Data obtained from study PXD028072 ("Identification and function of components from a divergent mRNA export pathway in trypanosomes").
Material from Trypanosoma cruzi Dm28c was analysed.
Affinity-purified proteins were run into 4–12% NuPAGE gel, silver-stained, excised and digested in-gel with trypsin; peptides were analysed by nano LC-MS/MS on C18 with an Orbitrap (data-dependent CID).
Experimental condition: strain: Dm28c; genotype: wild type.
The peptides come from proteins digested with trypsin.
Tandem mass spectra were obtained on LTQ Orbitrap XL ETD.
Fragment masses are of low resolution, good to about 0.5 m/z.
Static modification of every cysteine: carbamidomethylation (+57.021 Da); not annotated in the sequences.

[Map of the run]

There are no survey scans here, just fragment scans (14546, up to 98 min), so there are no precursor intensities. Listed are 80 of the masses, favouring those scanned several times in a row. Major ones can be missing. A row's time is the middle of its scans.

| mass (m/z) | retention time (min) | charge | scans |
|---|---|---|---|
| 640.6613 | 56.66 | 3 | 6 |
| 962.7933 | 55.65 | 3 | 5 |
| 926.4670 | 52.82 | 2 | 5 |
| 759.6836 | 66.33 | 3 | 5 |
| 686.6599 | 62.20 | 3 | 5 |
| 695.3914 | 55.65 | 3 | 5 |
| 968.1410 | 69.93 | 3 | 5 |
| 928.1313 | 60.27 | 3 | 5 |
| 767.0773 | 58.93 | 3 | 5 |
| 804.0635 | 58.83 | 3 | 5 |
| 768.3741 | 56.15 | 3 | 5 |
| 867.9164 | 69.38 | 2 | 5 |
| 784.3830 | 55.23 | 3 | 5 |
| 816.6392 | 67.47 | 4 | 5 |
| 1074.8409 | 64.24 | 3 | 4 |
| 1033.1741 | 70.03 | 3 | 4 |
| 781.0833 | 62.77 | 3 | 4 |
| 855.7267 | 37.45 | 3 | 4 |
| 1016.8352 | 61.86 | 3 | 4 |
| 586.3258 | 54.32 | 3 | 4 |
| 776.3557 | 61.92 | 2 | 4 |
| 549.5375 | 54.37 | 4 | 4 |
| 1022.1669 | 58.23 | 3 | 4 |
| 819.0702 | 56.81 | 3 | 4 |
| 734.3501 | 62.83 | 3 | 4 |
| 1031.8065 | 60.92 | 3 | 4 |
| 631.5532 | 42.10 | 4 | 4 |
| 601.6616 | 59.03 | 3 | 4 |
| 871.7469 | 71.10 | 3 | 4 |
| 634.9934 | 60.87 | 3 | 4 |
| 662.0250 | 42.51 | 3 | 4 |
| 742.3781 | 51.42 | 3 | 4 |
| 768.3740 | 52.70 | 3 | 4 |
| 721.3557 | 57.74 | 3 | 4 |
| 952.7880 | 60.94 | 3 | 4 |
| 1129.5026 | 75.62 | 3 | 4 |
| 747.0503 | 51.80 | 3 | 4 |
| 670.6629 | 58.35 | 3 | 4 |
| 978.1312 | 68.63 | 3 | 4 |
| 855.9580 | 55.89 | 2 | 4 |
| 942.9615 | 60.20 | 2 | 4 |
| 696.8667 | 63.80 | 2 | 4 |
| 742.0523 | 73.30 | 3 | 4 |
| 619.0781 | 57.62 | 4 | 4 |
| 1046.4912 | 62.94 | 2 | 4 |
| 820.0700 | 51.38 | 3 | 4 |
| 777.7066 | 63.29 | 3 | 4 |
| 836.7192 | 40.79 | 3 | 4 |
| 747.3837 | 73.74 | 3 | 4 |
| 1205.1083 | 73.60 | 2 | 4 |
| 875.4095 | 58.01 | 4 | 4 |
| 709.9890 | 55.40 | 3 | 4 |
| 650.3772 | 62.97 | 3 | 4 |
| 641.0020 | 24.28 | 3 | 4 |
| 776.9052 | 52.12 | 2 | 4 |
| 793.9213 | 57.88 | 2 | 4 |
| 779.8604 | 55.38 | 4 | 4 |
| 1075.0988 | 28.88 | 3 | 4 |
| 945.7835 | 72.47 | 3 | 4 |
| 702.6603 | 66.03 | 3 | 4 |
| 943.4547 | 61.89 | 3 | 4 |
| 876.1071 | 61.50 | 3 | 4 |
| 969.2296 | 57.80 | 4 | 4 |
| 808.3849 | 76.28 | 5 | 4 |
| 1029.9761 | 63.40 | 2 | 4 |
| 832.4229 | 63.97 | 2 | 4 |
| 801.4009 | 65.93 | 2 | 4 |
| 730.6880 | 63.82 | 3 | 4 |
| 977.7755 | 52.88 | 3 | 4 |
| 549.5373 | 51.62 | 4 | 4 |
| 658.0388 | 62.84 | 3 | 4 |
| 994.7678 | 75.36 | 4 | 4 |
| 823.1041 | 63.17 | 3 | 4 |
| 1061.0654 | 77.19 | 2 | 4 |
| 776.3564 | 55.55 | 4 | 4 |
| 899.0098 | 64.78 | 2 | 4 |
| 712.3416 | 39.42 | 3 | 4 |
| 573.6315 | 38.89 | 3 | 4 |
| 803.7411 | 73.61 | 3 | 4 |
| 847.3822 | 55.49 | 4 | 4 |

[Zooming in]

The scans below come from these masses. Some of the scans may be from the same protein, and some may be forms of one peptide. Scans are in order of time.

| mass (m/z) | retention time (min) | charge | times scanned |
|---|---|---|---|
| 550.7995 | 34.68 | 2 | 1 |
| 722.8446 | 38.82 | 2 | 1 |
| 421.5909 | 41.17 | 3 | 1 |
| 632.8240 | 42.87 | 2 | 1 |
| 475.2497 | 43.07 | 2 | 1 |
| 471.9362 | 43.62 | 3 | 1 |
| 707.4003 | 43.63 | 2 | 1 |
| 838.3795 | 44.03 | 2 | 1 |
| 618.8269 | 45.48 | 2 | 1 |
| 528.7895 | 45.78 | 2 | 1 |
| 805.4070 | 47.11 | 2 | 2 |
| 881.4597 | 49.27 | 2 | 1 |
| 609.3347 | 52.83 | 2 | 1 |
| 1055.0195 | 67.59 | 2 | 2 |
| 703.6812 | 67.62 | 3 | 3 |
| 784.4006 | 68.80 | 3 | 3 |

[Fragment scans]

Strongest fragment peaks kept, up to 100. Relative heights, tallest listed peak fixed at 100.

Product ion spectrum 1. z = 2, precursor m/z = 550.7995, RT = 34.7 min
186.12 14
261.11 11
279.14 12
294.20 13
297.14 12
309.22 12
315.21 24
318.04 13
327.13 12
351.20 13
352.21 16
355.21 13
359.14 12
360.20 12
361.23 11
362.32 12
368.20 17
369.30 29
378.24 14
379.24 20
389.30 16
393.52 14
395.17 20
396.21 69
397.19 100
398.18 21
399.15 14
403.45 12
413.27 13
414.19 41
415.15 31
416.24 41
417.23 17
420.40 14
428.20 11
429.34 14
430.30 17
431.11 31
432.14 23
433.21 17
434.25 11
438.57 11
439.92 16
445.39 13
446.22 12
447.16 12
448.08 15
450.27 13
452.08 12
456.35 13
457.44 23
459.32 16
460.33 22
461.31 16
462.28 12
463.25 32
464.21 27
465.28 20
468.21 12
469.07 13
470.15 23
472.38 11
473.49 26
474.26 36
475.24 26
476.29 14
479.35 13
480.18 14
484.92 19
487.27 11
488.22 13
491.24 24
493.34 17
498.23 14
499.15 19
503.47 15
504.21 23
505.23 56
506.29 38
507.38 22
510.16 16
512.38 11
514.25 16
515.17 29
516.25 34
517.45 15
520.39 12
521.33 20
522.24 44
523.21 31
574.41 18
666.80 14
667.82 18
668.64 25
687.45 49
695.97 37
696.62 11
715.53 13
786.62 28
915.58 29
Assigned peaks:
- b2, 186.12
- b3-H2O, 297.14
- b3, 315.21
- y3, 389.30
- b4-H2O, 396.21
- b4-NH3, 397.19
- b4-NH3 isotope, 398.18
- b4, 414.19
- y4, 460.33
- y5, 574.41
- y6, 687.45
- y7, 786.62
- y8, 915.58
Potential peptides:
* NAEVINAELK [80%]

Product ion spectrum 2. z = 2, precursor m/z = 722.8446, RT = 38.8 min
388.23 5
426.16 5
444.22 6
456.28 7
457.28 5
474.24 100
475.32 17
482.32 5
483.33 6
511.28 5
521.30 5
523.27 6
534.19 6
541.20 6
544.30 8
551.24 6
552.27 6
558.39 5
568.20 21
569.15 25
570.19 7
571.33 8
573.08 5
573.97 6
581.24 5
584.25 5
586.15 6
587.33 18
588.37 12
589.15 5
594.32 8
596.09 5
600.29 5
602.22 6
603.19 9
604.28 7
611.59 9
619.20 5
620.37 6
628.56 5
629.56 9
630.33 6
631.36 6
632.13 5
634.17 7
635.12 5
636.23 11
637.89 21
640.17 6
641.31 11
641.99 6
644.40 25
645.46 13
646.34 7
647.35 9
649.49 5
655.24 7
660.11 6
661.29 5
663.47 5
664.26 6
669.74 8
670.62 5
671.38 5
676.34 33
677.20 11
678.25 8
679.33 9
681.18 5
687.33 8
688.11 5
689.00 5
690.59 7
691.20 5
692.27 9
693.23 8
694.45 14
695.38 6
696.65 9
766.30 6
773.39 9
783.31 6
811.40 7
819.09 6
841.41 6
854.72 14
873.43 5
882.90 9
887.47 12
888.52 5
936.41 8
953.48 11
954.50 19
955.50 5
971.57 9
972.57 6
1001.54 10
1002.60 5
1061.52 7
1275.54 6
Assigned peaks:
- b4-H2O, 426.16
- b4, 444.22
- y4-H2O, 456.28
- y4, 474.24
- y4 isotope, 475.32
- b5-NH3, 541.20
- b5, 558.39
- y5, 587.33
- y10++, 594.32
- y11++, 637.89
- y6, 644.40
- y6 isotope, 645.46
- y7, 773.39
- b7-H2O, 783.31
- b8-NH3, 841.41
- y8, 887.47
- y8 isotope, 888.52
- b9-H2O, 953.48
- b9-NH3, 954.50
- b9-NH3 isotope, 955.50
- b9, 971.57
- b9 isotope, 972.57
- y9, 1001.54
- y9 isotope, 1002.60
Potential peptides:
* VASWNNEGLPSDR [99%]

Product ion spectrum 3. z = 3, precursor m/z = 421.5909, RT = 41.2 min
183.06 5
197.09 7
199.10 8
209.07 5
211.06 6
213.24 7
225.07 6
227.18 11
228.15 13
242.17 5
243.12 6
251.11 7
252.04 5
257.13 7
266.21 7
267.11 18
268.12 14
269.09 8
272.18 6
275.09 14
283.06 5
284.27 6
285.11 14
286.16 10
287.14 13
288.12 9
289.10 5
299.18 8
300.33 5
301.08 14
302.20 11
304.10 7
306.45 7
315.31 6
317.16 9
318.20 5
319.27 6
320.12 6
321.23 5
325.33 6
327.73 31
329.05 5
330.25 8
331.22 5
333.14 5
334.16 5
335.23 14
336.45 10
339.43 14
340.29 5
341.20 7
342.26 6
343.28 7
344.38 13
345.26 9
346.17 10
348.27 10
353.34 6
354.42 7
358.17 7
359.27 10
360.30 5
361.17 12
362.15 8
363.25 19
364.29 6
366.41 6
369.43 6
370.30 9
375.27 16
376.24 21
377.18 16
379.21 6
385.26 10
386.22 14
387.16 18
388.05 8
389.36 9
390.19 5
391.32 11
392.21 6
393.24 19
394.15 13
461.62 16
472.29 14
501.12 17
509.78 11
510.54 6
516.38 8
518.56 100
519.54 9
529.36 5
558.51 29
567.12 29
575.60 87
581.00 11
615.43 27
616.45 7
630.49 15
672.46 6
Assigned peaks:
- y3, 317.16
- y6++, 348.27
- y8++, 461.62
- y9++, 518.56
- y10++, 575.60
Potential peptides:
* LNNLLQHIAVK [99%]

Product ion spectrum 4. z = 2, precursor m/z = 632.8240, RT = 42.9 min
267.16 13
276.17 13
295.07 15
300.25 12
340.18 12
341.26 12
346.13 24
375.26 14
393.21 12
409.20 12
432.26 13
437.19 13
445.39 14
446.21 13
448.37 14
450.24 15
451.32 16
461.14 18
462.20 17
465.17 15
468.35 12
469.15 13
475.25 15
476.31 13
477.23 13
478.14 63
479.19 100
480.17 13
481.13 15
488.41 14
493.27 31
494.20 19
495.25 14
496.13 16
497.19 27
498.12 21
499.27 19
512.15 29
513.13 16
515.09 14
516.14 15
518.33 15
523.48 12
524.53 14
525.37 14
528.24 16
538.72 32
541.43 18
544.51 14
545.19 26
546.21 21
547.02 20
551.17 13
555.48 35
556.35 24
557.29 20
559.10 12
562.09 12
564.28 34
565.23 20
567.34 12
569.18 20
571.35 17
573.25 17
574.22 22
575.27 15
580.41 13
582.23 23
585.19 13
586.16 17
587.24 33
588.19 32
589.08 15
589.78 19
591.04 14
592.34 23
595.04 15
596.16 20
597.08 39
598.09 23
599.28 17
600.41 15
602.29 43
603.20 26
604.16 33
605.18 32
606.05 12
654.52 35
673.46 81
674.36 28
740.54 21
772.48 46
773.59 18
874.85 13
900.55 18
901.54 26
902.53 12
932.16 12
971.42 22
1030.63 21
Assigned peaks:
- y2, 276.17
- b3-H2O, 346.13
- y3, 375.26
- b4-H2O, 475.25
- y4, 488.41
- b4, 493.27
- b5, 592.34
- y5, 602.29
- y6, 673.46
- y6 isotope, 674.36
- y7, 772.48
- y7 isotope, 773.59
- y8, 901.54
- y8 isotope, 902.53
- y9, 1030.63
Potential peptides:
* FSEEVANIVEK [99%]

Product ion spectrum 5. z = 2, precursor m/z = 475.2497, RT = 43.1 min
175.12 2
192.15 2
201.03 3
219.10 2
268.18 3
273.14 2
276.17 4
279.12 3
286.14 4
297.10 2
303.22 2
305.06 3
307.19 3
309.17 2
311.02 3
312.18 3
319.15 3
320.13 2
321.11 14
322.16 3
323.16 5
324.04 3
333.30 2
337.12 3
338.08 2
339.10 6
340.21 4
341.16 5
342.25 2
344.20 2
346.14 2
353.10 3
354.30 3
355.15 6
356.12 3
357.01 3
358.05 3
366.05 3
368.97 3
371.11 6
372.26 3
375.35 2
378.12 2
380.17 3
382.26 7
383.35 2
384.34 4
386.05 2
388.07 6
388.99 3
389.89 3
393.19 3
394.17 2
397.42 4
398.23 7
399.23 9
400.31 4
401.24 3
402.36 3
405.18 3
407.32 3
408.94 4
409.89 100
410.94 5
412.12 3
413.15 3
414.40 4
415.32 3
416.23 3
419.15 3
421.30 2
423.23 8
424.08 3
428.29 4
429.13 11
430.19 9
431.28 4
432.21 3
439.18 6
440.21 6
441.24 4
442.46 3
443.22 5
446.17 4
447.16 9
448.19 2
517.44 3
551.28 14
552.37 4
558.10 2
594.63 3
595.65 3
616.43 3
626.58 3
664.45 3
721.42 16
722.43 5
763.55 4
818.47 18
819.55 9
Assigned peaks:
- y1, 175.12
- y2, 276.17
- b3, 286.14
- b4, 399.23
- y7++, 409.89
- y3, 423.23
- y3 isotope, 424.08
- y4, 551.28
- y4 isotope, 552.37
- y5, 664.45
- y6, 721.42
- y6 isotope, 722.43
- y7, 818.47
- y7 isotope, 819.55
Potential peptides:
* MPGLQFTR [99%]

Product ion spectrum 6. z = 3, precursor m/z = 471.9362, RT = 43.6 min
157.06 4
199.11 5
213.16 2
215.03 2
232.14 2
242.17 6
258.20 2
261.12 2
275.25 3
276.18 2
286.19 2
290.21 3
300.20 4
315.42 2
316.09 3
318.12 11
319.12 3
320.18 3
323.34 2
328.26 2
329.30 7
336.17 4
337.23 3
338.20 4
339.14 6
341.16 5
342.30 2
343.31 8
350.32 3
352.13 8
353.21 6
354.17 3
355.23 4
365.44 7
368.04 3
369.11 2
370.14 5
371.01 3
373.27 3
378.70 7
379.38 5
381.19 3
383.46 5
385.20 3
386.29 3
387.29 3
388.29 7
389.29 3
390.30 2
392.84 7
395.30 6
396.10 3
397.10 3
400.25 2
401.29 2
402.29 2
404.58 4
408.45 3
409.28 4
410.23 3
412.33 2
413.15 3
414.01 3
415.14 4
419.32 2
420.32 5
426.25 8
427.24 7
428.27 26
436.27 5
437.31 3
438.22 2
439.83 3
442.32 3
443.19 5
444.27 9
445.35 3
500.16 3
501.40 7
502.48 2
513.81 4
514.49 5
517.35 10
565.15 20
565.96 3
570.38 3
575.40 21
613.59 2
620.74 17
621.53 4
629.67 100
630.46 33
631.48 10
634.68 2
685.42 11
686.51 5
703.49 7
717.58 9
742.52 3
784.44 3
Assigned peaks:
- y2, 275.25
- b3, 286.19
- y3, 388.29
- y4, 501.40
- y4 isotope, 502.48
- y10++, 565.15
- y11++, 629.67
- y5, 630.46
- y5 isotope, 631.48
- b7, 685.42
- b7 isotope, 686.51
- b8, 784.44
Potential peptides:
* GVEGKDVVELLQK [99%]

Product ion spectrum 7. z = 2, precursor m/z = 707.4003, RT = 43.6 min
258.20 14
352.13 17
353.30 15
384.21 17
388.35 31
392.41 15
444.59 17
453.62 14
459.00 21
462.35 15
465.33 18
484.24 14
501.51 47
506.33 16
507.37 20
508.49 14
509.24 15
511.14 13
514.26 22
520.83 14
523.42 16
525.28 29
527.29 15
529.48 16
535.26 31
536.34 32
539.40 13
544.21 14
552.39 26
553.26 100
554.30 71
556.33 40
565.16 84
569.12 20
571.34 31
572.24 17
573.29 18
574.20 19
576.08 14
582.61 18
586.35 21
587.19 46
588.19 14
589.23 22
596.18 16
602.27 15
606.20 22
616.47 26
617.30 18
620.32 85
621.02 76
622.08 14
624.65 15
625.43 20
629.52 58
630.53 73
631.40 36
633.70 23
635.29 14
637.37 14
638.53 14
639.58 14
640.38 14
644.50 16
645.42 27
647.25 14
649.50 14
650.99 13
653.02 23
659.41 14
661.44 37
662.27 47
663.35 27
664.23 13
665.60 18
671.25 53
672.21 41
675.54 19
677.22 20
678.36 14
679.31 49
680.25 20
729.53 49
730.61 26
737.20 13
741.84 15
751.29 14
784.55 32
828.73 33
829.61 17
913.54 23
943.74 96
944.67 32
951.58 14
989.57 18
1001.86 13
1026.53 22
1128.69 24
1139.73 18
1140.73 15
Same neutral mass as scan 6, in a different charge state and at about the same time. Recurring here: that scan's b8, y3, y4, y5, y10++ and y11++.
Assigned peaks:
- a3 or y2-NH3, 258.20
- y3, 388.35
- y4, 501.51
- y10++, 565.16
- b6, 586.35
- y11++, 629.52
- y5, 630.53
- y5 isotope, 631.40
- y12++, 679.31
- y6, 729.53
- y6 isotope, 730.61
- b8, 784.55
- y7, 828.73
- y7 isotope, 829.61
- b9, 913.54
- y8, 943.74
- y8 isotope, 944.67
- b11, 1139.73
- b11 isotope, 1140.73
Potential peptides:
* GVEGKDVVELLQK [99%]

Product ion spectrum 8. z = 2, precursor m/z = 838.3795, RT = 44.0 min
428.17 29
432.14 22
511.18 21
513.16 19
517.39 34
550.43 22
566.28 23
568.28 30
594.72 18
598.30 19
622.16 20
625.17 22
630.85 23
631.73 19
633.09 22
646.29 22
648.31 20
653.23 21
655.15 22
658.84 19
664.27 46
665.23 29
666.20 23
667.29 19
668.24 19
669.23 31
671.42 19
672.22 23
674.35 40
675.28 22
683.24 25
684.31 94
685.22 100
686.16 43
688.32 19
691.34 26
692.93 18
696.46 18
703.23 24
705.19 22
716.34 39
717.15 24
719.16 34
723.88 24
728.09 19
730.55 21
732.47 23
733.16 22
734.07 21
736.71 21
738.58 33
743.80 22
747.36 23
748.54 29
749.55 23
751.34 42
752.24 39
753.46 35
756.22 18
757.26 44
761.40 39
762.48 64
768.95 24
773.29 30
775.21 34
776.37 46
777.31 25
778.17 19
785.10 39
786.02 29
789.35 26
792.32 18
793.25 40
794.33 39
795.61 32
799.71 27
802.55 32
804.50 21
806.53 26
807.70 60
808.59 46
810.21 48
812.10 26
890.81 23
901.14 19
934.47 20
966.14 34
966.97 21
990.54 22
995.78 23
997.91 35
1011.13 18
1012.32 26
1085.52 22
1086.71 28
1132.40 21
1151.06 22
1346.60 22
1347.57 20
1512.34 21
Assigned peaks:
- y4, 517.39
- y5, 664.27
- y11++, 738.58
- b8, 1012.32
- y8, 1085.52
- y10, 1346.60
- y10 isotope, 1347.57
Potential peptides:
* VTETCEEYFLQEK [35%]

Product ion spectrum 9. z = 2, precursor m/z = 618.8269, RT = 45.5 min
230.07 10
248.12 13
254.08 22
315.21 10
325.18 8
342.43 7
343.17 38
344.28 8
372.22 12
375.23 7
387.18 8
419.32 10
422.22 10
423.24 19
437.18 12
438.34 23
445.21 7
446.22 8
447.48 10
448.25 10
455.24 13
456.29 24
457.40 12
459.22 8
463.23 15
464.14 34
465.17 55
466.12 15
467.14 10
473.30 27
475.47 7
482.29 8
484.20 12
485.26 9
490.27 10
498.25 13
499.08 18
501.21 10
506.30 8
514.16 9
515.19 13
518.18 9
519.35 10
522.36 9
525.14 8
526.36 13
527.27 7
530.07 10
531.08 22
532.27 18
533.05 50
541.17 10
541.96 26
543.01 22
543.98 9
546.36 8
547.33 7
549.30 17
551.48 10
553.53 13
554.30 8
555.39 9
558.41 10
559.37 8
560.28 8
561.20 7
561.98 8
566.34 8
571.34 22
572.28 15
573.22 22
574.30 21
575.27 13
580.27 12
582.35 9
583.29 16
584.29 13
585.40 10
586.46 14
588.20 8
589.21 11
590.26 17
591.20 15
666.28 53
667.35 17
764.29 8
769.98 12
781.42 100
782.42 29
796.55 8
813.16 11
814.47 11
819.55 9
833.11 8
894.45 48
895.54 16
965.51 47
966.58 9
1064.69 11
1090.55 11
Assigned peaks:
- b3-H2O, 254.08
- a4, 315.21
- b4-H2O, 325.18
- b4, 343.17
- y3, 423.24
- b5-H2O, 438.34
- b5, 456.29
- y4, 522.36
- y10++, 533.05
- b6, 571.34
- y11++, 583.29
- y6, 666.28
- y6 isotope, 667.35
- y7, 781.42
- y7 isotope, 782.42
- b9-H2O, 796.55
- b9, 814.47
- y8, 894.45
- y8 isotope, 895.54
- y9, 965.51
- y9 isotope, 966.58
- y10, 1064.69
- b11, 1090.55
Potential peptides:
* ATVAIDGSVFEK [99%]

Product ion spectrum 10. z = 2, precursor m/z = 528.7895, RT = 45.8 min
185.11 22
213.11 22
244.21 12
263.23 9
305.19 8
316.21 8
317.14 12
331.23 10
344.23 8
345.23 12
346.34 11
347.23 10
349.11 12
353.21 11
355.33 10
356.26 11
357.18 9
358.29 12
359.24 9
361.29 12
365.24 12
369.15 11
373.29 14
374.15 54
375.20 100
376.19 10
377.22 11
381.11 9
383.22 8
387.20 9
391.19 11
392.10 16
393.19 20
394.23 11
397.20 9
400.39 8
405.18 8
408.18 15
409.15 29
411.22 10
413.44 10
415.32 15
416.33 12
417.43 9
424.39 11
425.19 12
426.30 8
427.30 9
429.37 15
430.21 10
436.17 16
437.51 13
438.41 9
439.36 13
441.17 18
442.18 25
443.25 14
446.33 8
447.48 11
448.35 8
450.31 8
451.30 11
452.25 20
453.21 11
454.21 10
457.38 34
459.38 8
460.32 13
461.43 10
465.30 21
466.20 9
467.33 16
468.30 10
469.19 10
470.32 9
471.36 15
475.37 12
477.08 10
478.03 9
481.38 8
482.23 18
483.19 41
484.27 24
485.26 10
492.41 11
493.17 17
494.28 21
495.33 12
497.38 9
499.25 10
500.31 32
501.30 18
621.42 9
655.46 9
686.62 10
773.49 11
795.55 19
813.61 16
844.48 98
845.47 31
Assigned peaks: -
Potential peptides: unidentified

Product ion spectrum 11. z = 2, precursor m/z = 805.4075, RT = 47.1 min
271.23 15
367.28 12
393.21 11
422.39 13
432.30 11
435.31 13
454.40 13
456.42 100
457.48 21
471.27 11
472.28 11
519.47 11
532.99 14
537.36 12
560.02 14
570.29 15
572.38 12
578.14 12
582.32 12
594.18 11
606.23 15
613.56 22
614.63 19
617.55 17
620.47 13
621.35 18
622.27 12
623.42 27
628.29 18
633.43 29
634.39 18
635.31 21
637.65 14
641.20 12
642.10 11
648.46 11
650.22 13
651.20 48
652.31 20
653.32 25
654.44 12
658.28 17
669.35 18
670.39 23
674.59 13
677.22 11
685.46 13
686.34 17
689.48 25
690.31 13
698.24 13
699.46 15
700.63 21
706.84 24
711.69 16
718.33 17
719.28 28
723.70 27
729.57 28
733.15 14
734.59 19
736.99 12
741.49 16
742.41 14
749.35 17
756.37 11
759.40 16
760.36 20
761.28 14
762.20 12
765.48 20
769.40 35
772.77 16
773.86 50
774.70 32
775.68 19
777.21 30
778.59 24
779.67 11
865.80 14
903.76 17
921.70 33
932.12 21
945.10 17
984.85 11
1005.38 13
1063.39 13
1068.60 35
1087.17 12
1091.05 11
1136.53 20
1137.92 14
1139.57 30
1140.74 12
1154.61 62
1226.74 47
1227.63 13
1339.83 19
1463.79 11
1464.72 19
Assigned peaks:
- b3, 271.23
- b4-NH3, 367.28
- b5-NH3, 454.40
- y4, 456.42
- y4 isotope, 457.48
- b5, 471.27
- b7, 689.48
- b7 isotope, 690.31
- y13++, 734.59
- y8, 921.70
- y9, 1068.60
- y10, 1139.57
- y10 isotope, 1140.74
- b11, 1154.61
- y11, 1226.74
- y11 isotope, 1227.63
- y12, 1339.83
- b14, 1463.79
Potential peptides:
* AAQISAM[Oxidation]FCSAPLVK [99%]

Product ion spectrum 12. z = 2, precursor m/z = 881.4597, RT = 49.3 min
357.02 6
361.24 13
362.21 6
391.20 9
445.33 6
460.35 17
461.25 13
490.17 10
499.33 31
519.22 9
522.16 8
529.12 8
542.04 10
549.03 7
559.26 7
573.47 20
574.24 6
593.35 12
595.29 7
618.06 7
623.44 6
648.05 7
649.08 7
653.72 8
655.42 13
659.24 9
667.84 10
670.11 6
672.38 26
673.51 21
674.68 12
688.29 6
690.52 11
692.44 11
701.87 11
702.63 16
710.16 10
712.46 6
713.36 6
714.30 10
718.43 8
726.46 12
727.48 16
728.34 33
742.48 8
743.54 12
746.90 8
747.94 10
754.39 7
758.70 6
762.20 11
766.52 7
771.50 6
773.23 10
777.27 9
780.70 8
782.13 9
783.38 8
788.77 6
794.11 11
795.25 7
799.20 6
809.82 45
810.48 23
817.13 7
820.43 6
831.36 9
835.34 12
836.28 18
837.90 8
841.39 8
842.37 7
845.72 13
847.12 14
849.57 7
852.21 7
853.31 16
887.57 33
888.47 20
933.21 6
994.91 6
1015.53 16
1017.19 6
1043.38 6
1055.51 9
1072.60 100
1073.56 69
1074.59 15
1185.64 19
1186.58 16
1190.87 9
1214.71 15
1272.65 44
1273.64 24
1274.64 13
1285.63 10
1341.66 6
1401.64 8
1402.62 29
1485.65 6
Assigned peaks:
- y3, 361.24
- b3, 391.20
- y4, 460.35
- b4, 490.17
- y9-H2O++, 499.33
- b5-H2O, 559.26
- y5, 573.47
- y11++, 593.35
- b6-H2O, 672.38
- b6, 690.52
- y6, 702.63
- y14++, 743.54
- y8, 887.57
- y8 isotope, 888.47
- y9, 1015.53
- y10-NH3, 1055.51
- y10, 1072.60
- y10 isotope, 1073.56
- y11, 1185.64
- y11 isotope, 1186.58
- y12, 1272.65
- y12 isotope, 1273.64
- b12-NH3, 1285.63
- b13, 1401.64
Potential peptides:
* LYNVSLGQGQEIVADR [99%]

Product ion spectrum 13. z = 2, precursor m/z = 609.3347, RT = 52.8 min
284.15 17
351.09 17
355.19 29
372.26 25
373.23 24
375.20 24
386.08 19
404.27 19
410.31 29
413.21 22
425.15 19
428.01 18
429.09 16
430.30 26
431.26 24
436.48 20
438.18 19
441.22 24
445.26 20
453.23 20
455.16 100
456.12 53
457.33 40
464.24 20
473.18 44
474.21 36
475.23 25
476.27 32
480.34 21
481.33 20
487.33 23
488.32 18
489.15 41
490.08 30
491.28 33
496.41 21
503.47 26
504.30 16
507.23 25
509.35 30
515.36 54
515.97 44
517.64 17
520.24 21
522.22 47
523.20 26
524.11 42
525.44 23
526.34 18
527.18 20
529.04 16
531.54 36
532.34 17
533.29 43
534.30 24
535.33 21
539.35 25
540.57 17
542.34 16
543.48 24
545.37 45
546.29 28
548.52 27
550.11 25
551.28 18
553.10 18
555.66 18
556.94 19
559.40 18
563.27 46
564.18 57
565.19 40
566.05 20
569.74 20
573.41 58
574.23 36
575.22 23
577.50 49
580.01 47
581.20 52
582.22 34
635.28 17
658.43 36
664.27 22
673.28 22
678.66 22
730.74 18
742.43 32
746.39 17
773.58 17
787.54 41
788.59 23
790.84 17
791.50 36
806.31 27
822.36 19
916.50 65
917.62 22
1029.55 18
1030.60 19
Assigned peaks:
- b3-H2O, 284.15
- b4-H2O or y4-NH3, 413.21
- y4, 430.30
- y9++, 515.36
- b5-H2O, 542.34
- y5, 545.37
- y6, 658.43
- b6, 673.28
- y7, 787.54
- y7 isotope, 788.59
- y8, 916.50
- y8 isotope, 917.62
- y9, 1029.55
Potential peptides:
* STIEELDLGLK [90%]

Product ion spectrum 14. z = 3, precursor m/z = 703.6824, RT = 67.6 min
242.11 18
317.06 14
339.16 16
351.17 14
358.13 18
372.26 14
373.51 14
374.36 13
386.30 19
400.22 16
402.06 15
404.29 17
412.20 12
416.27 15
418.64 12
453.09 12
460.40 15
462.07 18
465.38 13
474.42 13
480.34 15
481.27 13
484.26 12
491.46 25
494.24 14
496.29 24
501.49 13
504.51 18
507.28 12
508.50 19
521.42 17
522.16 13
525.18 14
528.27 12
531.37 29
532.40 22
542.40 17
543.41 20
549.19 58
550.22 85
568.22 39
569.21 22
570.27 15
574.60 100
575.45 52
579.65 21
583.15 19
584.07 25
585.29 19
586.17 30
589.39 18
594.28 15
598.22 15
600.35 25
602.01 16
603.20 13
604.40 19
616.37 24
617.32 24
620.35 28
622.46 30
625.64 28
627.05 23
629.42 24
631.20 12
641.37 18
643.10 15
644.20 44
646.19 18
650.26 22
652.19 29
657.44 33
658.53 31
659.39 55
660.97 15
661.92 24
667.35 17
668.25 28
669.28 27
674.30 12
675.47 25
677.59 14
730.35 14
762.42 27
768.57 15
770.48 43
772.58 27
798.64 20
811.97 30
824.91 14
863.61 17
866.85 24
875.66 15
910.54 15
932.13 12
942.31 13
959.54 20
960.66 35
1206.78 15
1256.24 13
Assigned peaks:
- y3, 386.30
- b10++, 568.22
- y6 or b6, 657.44
- b14++, 762.42
- y7, 772.58
- b15++, 811.97
- y16++, 875.66
- y17++, 932.13
- b11, 1206.78
Potential peptides:
* FVLPVTAYDEAMDAVTPNR [90%]

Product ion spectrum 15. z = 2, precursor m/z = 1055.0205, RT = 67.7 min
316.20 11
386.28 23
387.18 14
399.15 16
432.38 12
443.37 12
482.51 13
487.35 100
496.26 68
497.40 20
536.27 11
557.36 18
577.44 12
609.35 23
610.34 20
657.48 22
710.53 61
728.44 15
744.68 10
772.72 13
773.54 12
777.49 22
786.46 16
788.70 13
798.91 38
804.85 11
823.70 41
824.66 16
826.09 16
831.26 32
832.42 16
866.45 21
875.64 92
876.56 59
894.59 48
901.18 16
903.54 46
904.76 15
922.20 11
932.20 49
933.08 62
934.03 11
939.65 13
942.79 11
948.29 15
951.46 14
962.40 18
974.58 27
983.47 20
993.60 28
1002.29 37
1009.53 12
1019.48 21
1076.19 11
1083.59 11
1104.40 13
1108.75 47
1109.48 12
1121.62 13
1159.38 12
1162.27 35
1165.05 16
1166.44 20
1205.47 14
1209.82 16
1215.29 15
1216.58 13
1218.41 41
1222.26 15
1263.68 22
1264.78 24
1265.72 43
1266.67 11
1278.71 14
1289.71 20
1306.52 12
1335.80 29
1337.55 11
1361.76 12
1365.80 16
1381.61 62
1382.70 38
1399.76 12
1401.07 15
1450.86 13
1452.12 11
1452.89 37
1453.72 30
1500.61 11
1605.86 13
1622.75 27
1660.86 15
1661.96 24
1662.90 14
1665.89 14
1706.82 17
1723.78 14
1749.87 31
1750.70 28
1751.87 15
The same neutral mass as scan 14, in a different charge state and at about the same time. The peaks in common include scan 14's y3, y16++ and y17++.
Assigned peaks:
- y3, 386.28
- y4, 487.35
- y6 or b6, 657.48
- b7-H2O, 710.53
- b7, 728.44
- y14++, 777.49
- y16++, 875.64
- y8, 903.54
- y17++, 932.20
- y9, 974.58
- y11, 1218.41
- b12, 1337.55
- y12, 1381.61
- y12 isotope, 1382.70
- y13 or b13, 1452.89
- b15, 1622.75
- b16, 1723.78
- y16, 1749.87
- y16 isotope, 1750.70
Potential peptides:
* FVLPVTAYDEAMDAVTPNR [99%]

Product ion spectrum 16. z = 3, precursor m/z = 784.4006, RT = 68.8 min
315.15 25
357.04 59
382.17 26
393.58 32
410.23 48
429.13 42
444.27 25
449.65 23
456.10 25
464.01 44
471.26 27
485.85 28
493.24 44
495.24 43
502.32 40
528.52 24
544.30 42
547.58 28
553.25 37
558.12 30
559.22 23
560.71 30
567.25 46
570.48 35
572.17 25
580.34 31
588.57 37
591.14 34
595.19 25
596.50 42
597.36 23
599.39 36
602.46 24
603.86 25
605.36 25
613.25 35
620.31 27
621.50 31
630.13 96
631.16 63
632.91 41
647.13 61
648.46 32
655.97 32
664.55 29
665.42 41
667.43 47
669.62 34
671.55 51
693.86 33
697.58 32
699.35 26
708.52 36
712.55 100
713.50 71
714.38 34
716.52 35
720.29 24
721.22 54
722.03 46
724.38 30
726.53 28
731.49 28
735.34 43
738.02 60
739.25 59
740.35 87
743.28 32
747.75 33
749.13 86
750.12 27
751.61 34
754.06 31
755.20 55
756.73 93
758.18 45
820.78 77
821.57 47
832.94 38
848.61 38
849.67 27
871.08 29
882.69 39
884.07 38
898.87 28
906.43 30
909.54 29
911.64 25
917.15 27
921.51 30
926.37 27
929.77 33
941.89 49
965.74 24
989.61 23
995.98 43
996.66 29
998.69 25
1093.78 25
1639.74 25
Assigned peaks:
- b4, 471.26
- y4, 502.32
- y6, 712.55
- b12++ or y13++, 735.34
- b14++, 820.78
- y8, 882.69
- y17-H2O++, 989.61
- b8, 996.66
- y17++, 998.69
- b14, 1639.74
Potential peptides:
* NQLDPEWITENEGIPLVEVR [90%]

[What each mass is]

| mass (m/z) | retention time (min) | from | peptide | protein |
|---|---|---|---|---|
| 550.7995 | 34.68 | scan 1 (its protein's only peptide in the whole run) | NAEVINAELK (uncertain) | Rab-GAP TBC domain-containing protein (V5B8C0), if the peptide is right (rests on one peptide) |
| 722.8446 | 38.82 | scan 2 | VASWNNEGLPSDR | AAA+ ATPase domain-containing protein (V5DIG4) |
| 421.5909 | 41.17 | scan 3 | LNNLLQHIAVK | Phosphotransferase (V5BQ43) |
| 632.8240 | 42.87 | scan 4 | FSEEVANIVEK | AAA+ ATPase domain-containing protein (V5DIG4) |
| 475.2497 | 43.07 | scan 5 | MPGLQFTR | Phosphotransferase (V5BQ43) |
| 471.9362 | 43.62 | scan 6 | GVEGKDVVELLQK | Phosphotransferase (V5BQ43) |
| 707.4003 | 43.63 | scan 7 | GVEGKDVVELLQK | Phosphotransferase (V5BQ43) |
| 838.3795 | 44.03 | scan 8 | VTETCEEYFLQEK (only a guess) | AAA+ ATPase domain-containing protein (V5DIG4), if the peptide is right |
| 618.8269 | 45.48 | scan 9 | ATVAIDGSVFEK | Phosphotransferase (V5BQ43) |
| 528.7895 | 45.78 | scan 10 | no label | - |
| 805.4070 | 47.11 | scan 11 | AAQISAM[Oxidation]FCSAPLVK | Phosphotransferase (V5BQ43) |
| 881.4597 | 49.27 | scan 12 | LYNVSLGQGQEIVADR | AAA+ ATPase domain-containing protein (V5DIG4) |
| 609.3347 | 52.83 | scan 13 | STIEELDLGLK | AAA+ ATPase domain-containing protein (V5DIG4) |
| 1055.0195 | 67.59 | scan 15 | FVLPVTAYDEAMDAVTPNR | Phosphotransferase (V5BQ43) |
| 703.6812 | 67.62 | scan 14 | FVLPVTAYDEAMDAVTPNR | Phosphotransferase (V5BQ43) |
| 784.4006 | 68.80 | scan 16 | NQLDPEWITENEGIPLVEVR | AAA+ ATPase domain-containing protein (V5DIG4) |

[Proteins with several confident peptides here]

- Scans 2, 4, 12, 13 and 16: 5 peptides of AAA+ ATPase domain-containing protein (TCDM_04102, V5DIG4). These scans cover residues 909-928, 1456-1466, 3507-3519, 4013-4028 and 4452-4462 of its 4669 residues. Scan 8 may belong here too.
- Scans 3, 5, 6, 7, 9, 11, 14 and 15: 6 peptides of Phosphotransferase (TCDM_04644, V5BQ43). These scans cover residues 5-15, 185-197, 279-297, 355-362, 393-407 and 414-425 of its 471 residues.